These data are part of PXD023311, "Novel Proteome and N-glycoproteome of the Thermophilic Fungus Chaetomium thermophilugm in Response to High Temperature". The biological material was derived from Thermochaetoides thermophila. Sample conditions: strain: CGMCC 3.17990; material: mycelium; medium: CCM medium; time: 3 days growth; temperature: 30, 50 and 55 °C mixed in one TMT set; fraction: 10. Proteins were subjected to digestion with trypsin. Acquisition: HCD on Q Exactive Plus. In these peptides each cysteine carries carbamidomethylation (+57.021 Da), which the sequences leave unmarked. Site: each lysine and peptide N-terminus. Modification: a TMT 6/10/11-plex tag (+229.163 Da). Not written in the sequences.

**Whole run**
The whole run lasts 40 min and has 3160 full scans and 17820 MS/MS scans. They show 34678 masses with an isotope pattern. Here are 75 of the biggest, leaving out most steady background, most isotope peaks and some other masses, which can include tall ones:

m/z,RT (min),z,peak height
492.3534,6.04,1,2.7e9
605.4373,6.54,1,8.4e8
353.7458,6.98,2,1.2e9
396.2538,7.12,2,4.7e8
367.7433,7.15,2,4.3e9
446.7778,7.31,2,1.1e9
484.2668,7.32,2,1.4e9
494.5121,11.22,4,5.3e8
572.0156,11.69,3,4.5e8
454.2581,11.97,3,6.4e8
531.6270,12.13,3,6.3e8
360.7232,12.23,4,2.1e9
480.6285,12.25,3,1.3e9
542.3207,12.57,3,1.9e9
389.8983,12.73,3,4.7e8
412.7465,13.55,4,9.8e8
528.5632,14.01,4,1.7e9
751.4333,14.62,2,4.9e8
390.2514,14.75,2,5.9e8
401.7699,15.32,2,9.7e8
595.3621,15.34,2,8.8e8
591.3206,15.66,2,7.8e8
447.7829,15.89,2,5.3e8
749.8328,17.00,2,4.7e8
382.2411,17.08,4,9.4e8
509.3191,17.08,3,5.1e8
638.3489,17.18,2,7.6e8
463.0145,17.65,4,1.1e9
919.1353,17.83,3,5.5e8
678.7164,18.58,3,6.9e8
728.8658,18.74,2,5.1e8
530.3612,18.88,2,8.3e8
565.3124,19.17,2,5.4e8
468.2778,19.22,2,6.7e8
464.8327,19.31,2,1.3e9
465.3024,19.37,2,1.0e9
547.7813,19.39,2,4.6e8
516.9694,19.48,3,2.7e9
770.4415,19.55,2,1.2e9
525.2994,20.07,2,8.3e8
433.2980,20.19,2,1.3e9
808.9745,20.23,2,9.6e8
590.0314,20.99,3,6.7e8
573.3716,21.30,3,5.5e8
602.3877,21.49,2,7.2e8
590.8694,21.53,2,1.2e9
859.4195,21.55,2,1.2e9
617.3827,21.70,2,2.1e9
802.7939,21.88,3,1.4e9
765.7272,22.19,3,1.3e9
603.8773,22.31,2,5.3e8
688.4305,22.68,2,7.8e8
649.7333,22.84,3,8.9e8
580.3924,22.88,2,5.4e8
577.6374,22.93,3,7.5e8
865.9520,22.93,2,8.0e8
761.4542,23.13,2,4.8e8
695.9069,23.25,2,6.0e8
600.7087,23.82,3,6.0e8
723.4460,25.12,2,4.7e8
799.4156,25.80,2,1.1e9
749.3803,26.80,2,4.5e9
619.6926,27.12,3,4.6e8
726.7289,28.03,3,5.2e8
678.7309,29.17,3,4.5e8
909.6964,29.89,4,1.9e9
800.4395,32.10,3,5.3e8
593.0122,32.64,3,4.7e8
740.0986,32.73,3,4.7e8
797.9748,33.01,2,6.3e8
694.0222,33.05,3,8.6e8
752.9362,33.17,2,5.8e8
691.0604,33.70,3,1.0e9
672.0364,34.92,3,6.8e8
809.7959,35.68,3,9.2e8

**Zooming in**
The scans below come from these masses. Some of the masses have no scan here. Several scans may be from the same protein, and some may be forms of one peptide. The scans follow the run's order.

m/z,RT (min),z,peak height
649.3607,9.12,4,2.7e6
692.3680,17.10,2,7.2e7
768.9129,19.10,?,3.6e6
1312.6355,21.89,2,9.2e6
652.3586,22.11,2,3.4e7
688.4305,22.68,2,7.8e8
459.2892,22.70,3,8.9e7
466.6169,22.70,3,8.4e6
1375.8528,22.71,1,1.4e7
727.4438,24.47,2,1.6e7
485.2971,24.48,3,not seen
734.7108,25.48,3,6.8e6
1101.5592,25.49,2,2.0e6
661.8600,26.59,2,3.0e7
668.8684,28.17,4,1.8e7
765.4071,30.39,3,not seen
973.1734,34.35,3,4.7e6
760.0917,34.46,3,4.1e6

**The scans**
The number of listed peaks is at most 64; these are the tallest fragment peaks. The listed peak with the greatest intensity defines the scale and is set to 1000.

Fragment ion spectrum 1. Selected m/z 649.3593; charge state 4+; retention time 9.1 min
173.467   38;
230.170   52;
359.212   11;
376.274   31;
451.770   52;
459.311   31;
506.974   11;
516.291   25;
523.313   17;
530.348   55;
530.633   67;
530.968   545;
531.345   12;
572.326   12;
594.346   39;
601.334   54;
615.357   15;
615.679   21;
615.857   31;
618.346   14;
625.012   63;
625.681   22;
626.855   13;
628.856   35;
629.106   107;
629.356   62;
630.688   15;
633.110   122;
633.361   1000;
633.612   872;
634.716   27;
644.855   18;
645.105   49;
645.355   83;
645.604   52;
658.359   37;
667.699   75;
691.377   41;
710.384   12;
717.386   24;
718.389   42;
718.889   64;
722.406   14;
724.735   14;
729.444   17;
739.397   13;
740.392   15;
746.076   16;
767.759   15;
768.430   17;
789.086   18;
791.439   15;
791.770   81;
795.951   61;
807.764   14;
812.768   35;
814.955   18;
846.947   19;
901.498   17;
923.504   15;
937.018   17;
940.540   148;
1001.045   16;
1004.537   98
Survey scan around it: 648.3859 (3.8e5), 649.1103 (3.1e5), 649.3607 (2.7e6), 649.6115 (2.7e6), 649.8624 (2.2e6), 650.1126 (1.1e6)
Call: EAKDESKDPNAQAM[Oxidation]K
Posterior probability: 99%
Protein: Eukaryotic translation initiation factor 3 subunit G (TIF35, G0S5V8, Chaetomium thermophilum)
Explained peaks: y1 376.27; y2 523.31; y3 594.35; y4 722.41; y7 1004.54; y11^2 846.95; y14^3 746.08; b1 359.21; b4^2 451.77; b5^2 516.29; b8^2 795.95; b8^3 530.97; b10^2 901.50; b10^3 601.33; b11^2 937.02; b11^3 625.01; b12^2 1001.05; b12^3 667.70; b13^3 691.38; b14^3 740.39; y2-CH4SO 459.31; y3-CH4SO 530.35; y5-CH4SO 729.44; y7-CH4SO 940.54; y11-CH4SO^2 814.96; precursor-CH4SO^4 633.36; precursor-H2O^4 644.86; precursor-NH3^4 645.11; tag ion 230.17; precursor-CH4SO^4 13C 633.61; precursor-NH3^4 13C 645.36; precursor-NH3^4 13C2 645.60

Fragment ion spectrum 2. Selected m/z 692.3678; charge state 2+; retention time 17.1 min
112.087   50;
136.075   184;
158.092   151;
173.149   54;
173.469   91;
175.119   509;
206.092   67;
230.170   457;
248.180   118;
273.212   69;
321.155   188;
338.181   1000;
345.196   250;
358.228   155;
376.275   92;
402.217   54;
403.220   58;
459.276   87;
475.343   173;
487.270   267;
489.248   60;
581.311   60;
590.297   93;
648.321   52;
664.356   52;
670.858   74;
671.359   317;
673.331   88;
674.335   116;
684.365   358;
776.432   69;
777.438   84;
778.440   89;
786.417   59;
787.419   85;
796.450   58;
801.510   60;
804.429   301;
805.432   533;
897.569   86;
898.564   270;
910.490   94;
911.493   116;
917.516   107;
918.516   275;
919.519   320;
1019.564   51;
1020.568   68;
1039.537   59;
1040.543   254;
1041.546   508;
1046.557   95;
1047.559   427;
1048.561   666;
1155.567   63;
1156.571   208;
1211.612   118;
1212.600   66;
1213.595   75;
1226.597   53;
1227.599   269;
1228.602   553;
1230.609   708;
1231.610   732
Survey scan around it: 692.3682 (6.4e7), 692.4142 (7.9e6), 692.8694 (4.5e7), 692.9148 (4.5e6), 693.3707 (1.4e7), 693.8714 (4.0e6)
Call: DGSTTIIEYR
Posterior probability: 99%
Protein: Eukaryotic translation initiation factor 3 subunit G (TIF35, G0S5V8, Chaetomium thermophilum)
Explained peaks: y1 175.12; y2 338.18; y9 1039.54; b1 345.20; b2 402.22; b3 489.25; b4 590.30; b6 804.43; b7 917.52; b8 1046.56; y1-NH3 158.09; y2-NH3 321.16; y6-H2O 776.43; b5-H2O 673.33; b6-H2O 786.42; internal-STTI 403.22; R-NH3 immonium 112.09; Y immonium 136.08; tag ion 230.17

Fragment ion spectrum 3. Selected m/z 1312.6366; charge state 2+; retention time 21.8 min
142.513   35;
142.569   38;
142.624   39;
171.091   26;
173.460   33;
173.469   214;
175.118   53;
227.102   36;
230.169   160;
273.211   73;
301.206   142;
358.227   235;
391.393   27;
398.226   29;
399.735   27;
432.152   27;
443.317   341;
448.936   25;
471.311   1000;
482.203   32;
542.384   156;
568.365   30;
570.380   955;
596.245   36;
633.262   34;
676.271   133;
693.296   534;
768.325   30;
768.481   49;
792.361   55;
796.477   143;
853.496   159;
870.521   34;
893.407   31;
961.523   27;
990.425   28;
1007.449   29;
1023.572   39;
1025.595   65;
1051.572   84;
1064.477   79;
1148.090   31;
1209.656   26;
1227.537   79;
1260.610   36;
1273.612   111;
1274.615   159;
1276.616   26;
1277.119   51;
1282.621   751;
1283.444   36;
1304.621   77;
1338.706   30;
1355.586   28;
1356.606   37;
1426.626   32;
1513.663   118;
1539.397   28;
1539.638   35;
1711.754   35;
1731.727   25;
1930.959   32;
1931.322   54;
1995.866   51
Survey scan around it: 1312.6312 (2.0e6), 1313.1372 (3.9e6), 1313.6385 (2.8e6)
Call: no confident match

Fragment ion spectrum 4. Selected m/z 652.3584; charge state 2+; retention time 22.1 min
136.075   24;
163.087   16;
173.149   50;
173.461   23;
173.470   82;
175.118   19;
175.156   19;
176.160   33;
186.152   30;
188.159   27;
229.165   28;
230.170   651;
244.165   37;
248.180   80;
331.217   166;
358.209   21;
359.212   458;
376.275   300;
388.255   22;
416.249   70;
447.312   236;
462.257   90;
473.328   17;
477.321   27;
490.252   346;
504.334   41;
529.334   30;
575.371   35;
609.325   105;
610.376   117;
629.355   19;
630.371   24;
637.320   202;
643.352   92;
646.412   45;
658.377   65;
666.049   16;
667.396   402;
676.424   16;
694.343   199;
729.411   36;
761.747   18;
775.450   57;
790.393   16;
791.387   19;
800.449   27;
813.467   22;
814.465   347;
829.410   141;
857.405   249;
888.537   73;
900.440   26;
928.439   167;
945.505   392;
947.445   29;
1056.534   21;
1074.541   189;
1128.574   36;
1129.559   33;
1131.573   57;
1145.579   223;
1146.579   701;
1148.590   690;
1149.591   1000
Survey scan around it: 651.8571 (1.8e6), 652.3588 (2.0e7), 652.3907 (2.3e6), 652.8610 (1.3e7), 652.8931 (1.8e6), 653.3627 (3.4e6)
Call: EMFGYAK
Posterior probability: 99%
Protein: 26S protease subunit RPT4 (26S protease subunit SUG2)-like protein (CTHT_0003750, G0RZQ0, Chaetomium thermophilum)
Explained peaks: y1 376.28; y2 447.31; y3 610.38; y4 667.40; y5 814.47; y6 945.51; b1 359.21; b2 490.25; b3 637.32; b4 694.34; b5 857.41; b6 928.44; a1 331.22; a2 462.26; a3 609.33; a5 829.41; precursor-H2O^2 643.35; Y immonium 136.08; tag ion 230.17
Probable co-eluting peptide: WIEAAGAK [z=2] - y3 504.33; b2 529.33; y4 575.37; b3 658.38; b4 729.41; y6 775.45; b5 800.45; y7 888.54

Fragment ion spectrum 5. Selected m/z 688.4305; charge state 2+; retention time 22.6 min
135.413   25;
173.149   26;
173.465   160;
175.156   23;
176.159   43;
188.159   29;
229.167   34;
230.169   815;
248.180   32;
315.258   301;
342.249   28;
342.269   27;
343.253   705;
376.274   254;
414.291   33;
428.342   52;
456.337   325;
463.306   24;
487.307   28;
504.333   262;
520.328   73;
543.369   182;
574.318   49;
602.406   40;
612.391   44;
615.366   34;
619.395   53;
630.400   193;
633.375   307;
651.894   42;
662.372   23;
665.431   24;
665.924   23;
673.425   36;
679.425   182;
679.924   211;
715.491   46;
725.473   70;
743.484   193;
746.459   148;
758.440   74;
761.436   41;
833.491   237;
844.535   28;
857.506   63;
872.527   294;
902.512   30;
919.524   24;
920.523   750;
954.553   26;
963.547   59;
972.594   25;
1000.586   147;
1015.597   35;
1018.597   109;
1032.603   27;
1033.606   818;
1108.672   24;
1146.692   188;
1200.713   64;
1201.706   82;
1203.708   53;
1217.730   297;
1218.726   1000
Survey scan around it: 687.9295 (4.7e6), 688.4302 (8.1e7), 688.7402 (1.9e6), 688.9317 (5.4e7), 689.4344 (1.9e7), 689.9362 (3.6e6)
Call: IISSIEQK
Posterior probability: 99%
Protein: 14-3-3 domain-containing protein (CTHT_0054160, G0SBN0, Chaetomium thermophilum)
Explained peaks: y1 376.27; y2 504.33; y3 633.38; y4 746.46; y5 833.49; y6 920.52; y7 1033.61; b1 343.25; b2 456.34; b3 543.37; b4 630.40; b5 743.48; b6 872.53; b7 1000.59; y2-NH3 487.31; y3-H2O 615.37; y6-H2O 902.51; y7-H2O 1015.60; b4-H2O 612.39; b5-H2O 725.47; a1 315.26; a2 428.34; a4 602.41; a5 715.49; a6 844.54; a7 972.59; precursor-H2O^2 679.43; tag ion 230.17; precursor-H2O^2 13C 679.92
Probable co-eluting peptide: LACLAVGSK [z=2] - b2 414.29; y2 463.31; y3 520.33; b3 574.32; y4 619.40; b5 758.44; b6 857.51; y7 963.55

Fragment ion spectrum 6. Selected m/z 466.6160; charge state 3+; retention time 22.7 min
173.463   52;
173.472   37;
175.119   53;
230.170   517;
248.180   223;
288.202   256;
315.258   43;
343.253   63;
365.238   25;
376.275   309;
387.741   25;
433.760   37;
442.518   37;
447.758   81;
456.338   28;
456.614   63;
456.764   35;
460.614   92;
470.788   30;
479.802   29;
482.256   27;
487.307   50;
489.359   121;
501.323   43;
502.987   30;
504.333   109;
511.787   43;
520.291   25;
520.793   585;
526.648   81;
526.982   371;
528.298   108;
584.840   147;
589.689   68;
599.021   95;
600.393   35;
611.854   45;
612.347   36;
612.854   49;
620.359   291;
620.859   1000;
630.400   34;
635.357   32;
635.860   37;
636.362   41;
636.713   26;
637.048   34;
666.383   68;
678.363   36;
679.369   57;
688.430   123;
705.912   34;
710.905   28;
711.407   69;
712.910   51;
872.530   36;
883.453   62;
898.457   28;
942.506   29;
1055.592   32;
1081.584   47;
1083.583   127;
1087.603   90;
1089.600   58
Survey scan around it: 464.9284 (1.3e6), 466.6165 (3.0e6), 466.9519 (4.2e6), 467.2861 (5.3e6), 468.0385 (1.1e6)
Call: IISSIEQK plus a sodium ion in place of a proton (+21.982 Da), site not determined
Posterior probability: 40%
Lower-ranked matches: something else (60%)
Protein: 14-3-3 domain-containing protein (CTHT_0054160, G0SBN0, Chaetomium thermophilum), if the peptide is right
Explained peaks: y1 376.28; y2 504.33; y6 942.51; y7 1055.59; y7^2 528.30; b1 343.25; b2 456.34; b4 630.40; y2-NH3 487.31; a1 315.26; precursor-H2O^3 460.61; tag ion 230.17

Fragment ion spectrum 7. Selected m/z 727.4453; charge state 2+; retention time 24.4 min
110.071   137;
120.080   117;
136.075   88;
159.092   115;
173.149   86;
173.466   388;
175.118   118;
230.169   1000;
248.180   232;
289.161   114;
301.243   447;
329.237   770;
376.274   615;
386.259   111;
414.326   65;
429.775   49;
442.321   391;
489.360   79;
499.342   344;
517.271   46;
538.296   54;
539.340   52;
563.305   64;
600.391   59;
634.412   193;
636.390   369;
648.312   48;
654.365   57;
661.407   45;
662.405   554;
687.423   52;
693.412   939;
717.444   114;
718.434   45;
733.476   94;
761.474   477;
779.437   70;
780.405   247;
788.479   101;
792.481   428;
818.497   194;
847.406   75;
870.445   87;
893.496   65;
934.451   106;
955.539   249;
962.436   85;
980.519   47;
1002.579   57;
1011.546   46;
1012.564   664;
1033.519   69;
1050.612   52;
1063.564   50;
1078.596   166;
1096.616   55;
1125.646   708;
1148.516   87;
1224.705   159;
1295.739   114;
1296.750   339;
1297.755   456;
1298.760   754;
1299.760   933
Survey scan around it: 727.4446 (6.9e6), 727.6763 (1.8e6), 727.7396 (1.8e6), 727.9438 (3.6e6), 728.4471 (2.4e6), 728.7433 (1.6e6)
Call: VIGYVGPYK
Posterior probability: 99%
Protein: RING-type E3 ubiquitin transferase (CTHT_0065750, G0SGB7, Chaetomium thermophilum)
Explained peaks: y1 376.27; y2 539.34; y3 636.39; y4 693.41; y5 792.48; y6 955.54; y7 1012.56; y8 1125.65; b1 329.24; b2 442.32; b3 499.34; b4 662.41; b5 761.47; b6 818.50; a1 301.24; a2 414.33; a4 634.41; a5 733.48; precursor-H2O^2 718.43; Y immonium 136.08; tag ion 230.17

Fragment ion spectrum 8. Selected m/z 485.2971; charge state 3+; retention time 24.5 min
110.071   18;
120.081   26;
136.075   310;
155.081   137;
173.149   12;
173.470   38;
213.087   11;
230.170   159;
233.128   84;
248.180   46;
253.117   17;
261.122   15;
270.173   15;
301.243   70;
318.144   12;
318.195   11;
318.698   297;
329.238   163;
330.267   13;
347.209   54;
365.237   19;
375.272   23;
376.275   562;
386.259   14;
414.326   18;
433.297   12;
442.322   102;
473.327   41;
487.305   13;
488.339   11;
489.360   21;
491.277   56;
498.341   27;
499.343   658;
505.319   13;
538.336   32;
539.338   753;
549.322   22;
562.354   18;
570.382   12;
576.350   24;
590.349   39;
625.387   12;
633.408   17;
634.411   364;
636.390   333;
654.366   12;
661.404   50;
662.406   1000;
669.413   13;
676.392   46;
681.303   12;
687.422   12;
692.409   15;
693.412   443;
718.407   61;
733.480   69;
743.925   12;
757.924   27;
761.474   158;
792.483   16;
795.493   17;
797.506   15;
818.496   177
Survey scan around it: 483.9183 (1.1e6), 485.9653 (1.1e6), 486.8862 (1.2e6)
The same neutral mass as scan 7, at another charge and at about the same time. Shared peaks include that scan's b4, b5, b6, y1, y2, y3, y4 and y5.
Call: VIGYVGPYK
Posterior probability: 99%
Protein: RING-type E3 ubiquitin transferase (CTHT_0065750, G0SGB7, Chaetomium thermophilum)
Explained peaks: y1 376.28; y2 539.34; y2^2 270.17; y3 636.39; y3^2 318.70; y4 693.41; y4^2 347.21; y5 792.48; b1 329.24; b2 442.32; b3 499.34; b4 662.41; b5 761.47; b6 818.50; y4-NH3 676.39; a1 301.24; a2 414.33; a4 634.41; a5 733.48; internal-GP 155.08; internal-PY-CO 233.13; internal-PY 261.12; internal-GPY 318.14; Y immonium 136.08; tag ion 230.17

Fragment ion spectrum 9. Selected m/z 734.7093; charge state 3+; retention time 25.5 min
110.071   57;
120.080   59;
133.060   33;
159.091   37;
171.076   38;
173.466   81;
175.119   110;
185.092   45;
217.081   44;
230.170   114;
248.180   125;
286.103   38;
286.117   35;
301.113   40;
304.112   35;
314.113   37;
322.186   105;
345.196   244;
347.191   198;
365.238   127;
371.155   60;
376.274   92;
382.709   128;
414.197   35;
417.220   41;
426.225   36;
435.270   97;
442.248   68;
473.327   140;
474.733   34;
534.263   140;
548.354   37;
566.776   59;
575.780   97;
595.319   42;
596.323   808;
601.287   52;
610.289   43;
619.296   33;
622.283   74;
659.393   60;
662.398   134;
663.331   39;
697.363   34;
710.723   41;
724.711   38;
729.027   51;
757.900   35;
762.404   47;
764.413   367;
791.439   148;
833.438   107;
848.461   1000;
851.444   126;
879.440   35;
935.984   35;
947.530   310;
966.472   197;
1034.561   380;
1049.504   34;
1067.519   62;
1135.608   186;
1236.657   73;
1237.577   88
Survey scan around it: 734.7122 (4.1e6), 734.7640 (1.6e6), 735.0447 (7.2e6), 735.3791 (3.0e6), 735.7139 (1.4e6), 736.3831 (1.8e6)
Call: DPPGPASDTTSVGENIIFR
Posterior probability: 99%
Protein: Eukaryotic translation initiation factor 3 subunit G (TIF35, G0S5V8, Chaetomium thermophilum)
Explained peaks: y1 175.12; y2 322.19; y3 435.27; y4 548.35; y5 662.40; y6 791.44; y7 848.46; y8 947.53; y9 1034.56; y10 1135.61; y11 1236.66; b1 345.20; b2 442.25; b4 596.32; b6 764.41; b7 851.44; b8 966.47; b9 1067.52; b7-H2O 833.44; b9-H2O 1049.50; b11-H2O 1237.58; internal-DT 217.08; internal-SDT-H2O 286.10; internal-GEN 301.11; internal-SDT 304.11; internal-PASD 371.16; internal-GENI 414.20; F immonium 120.08; tag ion 230.17

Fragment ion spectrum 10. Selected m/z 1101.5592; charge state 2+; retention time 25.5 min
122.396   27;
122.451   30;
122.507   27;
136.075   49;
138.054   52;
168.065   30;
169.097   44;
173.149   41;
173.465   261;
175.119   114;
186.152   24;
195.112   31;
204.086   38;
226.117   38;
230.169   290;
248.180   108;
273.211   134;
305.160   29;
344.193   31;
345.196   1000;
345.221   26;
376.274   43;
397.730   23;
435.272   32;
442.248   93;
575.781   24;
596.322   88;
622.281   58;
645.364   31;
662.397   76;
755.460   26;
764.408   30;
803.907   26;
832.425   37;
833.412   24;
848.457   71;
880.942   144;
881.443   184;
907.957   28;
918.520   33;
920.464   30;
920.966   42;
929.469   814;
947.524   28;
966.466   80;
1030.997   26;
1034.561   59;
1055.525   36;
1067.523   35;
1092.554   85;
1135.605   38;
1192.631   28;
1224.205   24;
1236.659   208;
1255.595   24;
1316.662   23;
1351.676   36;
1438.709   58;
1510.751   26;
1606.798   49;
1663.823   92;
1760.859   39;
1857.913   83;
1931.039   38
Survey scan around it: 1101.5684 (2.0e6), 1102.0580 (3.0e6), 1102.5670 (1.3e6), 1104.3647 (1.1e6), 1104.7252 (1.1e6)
The same neutral mass as scan 9, in a different charge state and at about the same time. Shared peaks include that scan's y1, y3, y5, y7, y8, y9, y10 and y11.
Call: DPPGPASDTTSVGENIIFR
Posterior probability: 99%
Protein: Eukaryotic translation initiation factor 3 subunit G (TIF35, G0S5V8, Chaetomium thermophilum)
Explained peaks: y1 175.12; y3 435.27; y5 662.40; y7 848.46; y8 947.52; y9 1034.56; y10 1135.61; y11 1236.66; y12 1351.68; y13 1438.71; y15 1606.80; y15^2 803.91; y16 1663.82; y16^2 832.43; y17 1760.86; y17^2 880.94; y18 1857.91; y18^2 929.47; b1 345.20; b2 442.25; b4 596.32; b6 764.41; b8 966.47; b9 1067.52; b11 1255.60; y2-NH3 305.16; y5-NH3 645.36; y18-H2O^2 920.46; y18-NH3^2 920.97; precursor-H2O^2 1092.55; internal-PA 169.10; internal-PP 195.11; internal-GPA 226.12; tag ion 230.17; y17^2 13C 881.44

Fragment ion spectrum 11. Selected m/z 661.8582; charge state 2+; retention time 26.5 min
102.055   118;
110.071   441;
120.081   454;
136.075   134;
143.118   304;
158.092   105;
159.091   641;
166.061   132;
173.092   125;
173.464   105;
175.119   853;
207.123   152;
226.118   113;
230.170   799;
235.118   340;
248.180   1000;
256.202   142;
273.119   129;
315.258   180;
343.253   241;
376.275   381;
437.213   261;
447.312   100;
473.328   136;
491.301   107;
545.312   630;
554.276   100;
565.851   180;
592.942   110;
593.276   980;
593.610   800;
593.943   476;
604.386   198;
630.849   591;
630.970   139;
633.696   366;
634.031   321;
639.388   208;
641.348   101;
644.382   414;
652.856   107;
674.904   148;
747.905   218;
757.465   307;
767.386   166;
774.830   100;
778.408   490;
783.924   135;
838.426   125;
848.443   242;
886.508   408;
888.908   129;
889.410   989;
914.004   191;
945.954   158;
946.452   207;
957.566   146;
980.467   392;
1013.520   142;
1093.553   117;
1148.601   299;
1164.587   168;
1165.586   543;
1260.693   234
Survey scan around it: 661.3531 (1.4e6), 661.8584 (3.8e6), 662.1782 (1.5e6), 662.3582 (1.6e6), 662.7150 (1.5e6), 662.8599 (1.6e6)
Call: ISDVIEFDR
Posterior probability: 99%
Protein: T-complex protein 1 subunit epsilon (CTHT_0044220, G0S918, Chaetomium thermophilum)
Explained peaks: y1 175.12; y3 437.21; y6 778.41; y8 980.47; b1 343.25; b3 545.31; b4 644.38; b5 757.47; b6 886.51; b8 1148.60; y1-NH3 158.09; y2-NH3 273.12; a1 315.26; precursor-H2O^2 652.86; E immonium 102.06; F immonium 120.08; tag ion 230.17

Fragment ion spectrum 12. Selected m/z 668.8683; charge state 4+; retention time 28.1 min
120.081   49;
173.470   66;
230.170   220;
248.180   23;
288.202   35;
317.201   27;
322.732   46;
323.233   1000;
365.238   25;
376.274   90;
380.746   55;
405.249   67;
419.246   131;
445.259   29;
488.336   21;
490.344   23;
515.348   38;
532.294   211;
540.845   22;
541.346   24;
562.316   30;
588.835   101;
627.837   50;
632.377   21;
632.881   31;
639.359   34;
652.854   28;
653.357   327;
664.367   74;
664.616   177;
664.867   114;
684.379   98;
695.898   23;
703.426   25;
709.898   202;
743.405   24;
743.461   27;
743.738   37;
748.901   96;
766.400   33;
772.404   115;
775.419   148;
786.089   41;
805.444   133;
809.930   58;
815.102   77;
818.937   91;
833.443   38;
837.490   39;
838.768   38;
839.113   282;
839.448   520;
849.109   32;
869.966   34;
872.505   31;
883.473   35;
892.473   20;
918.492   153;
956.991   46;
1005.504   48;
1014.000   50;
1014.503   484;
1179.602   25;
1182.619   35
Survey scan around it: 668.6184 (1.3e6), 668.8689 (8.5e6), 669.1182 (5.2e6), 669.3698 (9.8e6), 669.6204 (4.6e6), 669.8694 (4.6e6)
Call: no reliable match

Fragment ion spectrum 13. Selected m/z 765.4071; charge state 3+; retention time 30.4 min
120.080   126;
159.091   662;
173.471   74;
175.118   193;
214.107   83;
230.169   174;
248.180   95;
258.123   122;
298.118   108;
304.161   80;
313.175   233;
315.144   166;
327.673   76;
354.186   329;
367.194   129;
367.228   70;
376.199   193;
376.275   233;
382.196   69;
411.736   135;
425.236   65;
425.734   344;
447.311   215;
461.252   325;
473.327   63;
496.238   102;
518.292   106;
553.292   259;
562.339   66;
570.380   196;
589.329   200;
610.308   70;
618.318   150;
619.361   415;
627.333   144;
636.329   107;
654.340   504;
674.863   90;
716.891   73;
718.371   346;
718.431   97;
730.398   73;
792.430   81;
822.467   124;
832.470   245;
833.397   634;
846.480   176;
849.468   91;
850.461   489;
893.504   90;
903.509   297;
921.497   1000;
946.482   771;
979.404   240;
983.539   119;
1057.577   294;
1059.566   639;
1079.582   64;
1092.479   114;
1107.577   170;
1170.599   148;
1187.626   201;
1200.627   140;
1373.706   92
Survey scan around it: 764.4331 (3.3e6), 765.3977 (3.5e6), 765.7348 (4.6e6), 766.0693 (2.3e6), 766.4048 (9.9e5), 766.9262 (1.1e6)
Call: HADTPVAWQLLDEATIER
Posterior probability: 90%
Protein: Spermatogenesis-associated protein 20-like TRX domain-containing protein (CTHT_0010970, G0S0R5, Chaetomium thermophilum)
Explained peaks: y1 175.12; y2 304.16; y4 518.29; y5 589.33; y6 718.37; y7 833.40; y8 946.48; y9 1059.57; y10 1187.63; y11 1373.71; b1 367.23; b3 553.29; b4 654.34; b4^2 327.67; b5^2 376.20; b6 850.46; b6^2 425.73; b7 921.50; b7^2 461.25; b8 1107.58; b9^2 618.32; b10^2 674.86; y10-NH3 1170.60; b4-H2O 636.33; b5-H2O^2 367.19; a6 822.47; a7 893.50; a8 1079.58; internal-AW 258.12; internal-WQ 315.14; W immonium 159.09; tag ion 230.17
Probable co-eluting peptide: SDDDTSELFPNPSFGVAIR [z=3] - y8 846.48; b7 979.40; y10 1057.58; b8 1092.48

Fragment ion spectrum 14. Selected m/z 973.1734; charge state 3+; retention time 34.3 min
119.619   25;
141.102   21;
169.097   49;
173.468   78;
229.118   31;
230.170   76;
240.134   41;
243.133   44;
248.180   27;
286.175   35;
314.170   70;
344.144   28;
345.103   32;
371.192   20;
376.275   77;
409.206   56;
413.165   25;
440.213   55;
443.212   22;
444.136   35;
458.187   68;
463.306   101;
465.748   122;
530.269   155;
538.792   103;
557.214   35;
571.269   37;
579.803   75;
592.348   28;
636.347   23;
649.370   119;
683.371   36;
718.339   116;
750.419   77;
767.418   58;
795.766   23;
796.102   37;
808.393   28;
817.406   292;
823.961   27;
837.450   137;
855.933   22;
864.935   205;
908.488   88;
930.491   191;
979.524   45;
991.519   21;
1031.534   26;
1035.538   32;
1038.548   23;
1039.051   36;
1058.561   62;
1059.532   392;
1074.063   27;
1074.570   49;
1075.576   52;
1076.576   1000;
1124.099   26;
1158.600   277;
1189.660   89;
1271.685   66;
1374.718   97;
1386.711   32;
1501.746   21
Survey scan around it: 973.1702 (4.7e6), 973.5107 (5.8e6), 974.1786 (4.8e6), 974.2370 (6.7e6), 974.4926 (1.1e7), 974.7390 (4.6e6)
Call: VCNDVLEVLDN[Deamidated]NLIPAASTGESK
Posterior probability: 80%
Lower-ranked matches: VCNDVLEVLDNN[Deamidated]LIPAASTGESK (10%)
Protein: 14-3-3 domain-containing protein (CTHT_0054160, G0SBN0, Chaetomium thermophilum)
Explained peaks for the first candidate: y1 376.28; y2 463.31; y3 592.35; y4 649.37; y5 750.42; y6 837.45; y7 908.49; y8 979.52; y9 1076.58; y9^2 538.79; y10 1189.66; b4 718.34; b5 817.41; b6 930.49; b7 1059.53; b8 1158.60; b9 1271.69; b10 1386.71; b11 1501.75; y9-H2O 1058.56; a7 1031.53; internal-PA-CO 141.10; internal-PA 169.10; internal-EV 229.12; internal-PAA 240.13; internal-LE 243.13; internal-LDN[Deamidated] 344.14; internal-DN[Deamidated]N 345.10; internal-VLDN[Deamidated] 443.21; internal-LDN[Deamidated]N 458.19; tag ion 230.17

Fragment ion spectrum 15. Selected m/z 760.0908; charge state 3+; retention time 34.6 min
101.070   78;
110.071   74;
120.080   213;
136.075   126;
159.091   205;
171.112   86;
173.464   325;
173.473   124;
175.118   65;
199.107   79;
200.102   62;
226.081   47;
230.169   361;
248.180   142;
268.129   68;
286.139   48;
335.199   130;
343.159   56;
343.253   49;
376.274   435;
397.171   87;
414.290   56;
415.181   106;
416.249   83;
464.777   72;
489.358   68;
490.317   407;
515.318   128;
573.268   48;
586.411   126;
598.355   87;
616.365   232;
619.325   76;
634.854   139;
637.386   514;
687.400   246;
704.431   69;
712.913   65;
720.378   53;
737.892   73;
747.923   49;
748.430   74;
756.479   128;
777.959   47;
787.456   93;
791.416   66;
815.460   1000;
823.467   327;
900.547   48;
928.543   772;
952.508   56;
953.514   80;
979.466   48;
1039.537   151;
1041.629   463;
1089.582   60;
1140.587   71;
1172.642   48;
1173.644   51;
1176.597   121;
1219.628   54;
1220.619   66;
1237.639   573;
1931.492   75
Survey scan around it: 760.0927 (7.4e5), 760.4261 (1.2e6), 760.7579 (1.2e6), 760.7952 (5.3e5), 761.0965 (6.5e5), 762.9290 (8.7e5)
Call: WVTAQLLPTSEWFNK
Posterior probability: 99%
Protein: RNA 3'-terminal phosphate cyclase domain-containing protein (CTHT_0014820, G0S1U2, Chaetomium thermophilum)
Explained peaks: y1 376.27; y2 490.32; y3 637.39; y4 823.47; y5 952.51; y6 1039.54; y7 1140.59; y8 1237.64; y8^2 619.33; b1 416.25; b2 515.32; b3 616.37; b4 687.40; b5 815.46; b6 928.54; b7 1041.63; y8-H2O 1219.63; y8-NH3 1220.62; b3-H2O 598.36; a6 900.55; internal-PT-CO 171.11; internal-PT 199.11; internal-AQ 200.10; internal-PTS-H2O 268.13; internal-PTS 286.14; internal-PTSE 415.18; Q immonium 101.07; F immonium 120.08; W immonium 159.09; tag ion 230.17

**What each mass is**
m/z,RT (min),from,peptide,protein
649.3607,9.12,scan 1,EAKDESKDPNAQAM[Oxidation]K,TIF35
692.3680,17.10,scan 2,DGSTTIIEYR,TIF35
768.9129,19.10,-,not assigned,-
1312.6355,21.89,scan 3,not assigned,-
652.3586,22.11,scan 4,EMFGYAK,26S protease subunit RPT4 (26S protease subunit SUG2)-like protein (G0RZQ0)
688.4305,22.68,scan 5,IISSIEQK,14-3-3 domain-containing protein (G0SBN0)
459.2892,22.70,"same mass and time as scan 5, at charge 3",IISSIEQK,14-3-3 domain-containing protein (G0SBN0)
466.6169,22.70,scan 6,"IISSIEQK, carrying a sodium ion in place of a proton (+21.982 Da) at an undetermined site (only a guess)","14-3-3 domain-containing protein (G0SBN0), if the peptide is right"
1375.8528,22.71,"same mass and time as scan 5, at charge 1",IISSIEQK,14-3-3 domain-containing protein (G0SBN0)
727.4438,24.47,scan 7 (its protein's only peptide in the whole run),VIGYVGPYK,RING-type E3 ubiquitin transferase (G0SGB7) (rests on one peptide)
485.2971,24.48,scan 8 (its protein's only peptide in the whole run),VIGYVGPYK,RING-type E3 ubiquitin transferase (G0SGB7) (rests on one peptide)
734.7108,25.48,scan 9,DPPGPASDTTSVGENIIFR,TIF35
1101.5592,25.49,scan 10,DPPGPASDTTSVGENIIFR,TIF35
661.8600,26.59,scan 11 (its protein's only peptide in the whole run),ISDVIEFDR,T-complex protein 1 subunit epsilon (G0S918) (rests on one peptide)
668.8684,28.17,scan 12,not assigned,-
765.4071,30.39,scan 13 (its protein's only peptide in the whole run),HADTPVAWQLLDEATIER,Spermatogenesis-associated protein 20-like TRX domain-containing protein (G0S0R5) (rests on one peptide)
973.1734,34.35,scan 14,VCNDVLEVLDN[Deamidated]NLIPAASTGESK (uncertain),14-3-3 domain-containing protein (G0SBN0)
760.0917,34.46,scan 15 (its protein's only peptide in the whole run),WVTAQLLPTSEWFNK,RNA 3'-terminal phosphate cyclase domain-containing protein (G0S1U2) (rests on one peptide)

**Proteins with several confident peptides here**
- Scans 1, 2, 9 and 10: 3 peptides of Eukaryotic translation initiation factor 3 subunit G (TIF35, G0S5V8, Chaetomium thermophilum). These scans cover residues 32-41, 83-101 and 109-123 of its 289 residues.
- Scans 5 and 14: 2 peptides of 14-3-3 domain-containing protein (CTHT_0054160, G0SBN0, Chaetomium thermophilum). These scans cover residues 63-70 and 97-119 of its 269 residues. Scan 6 may belong here too.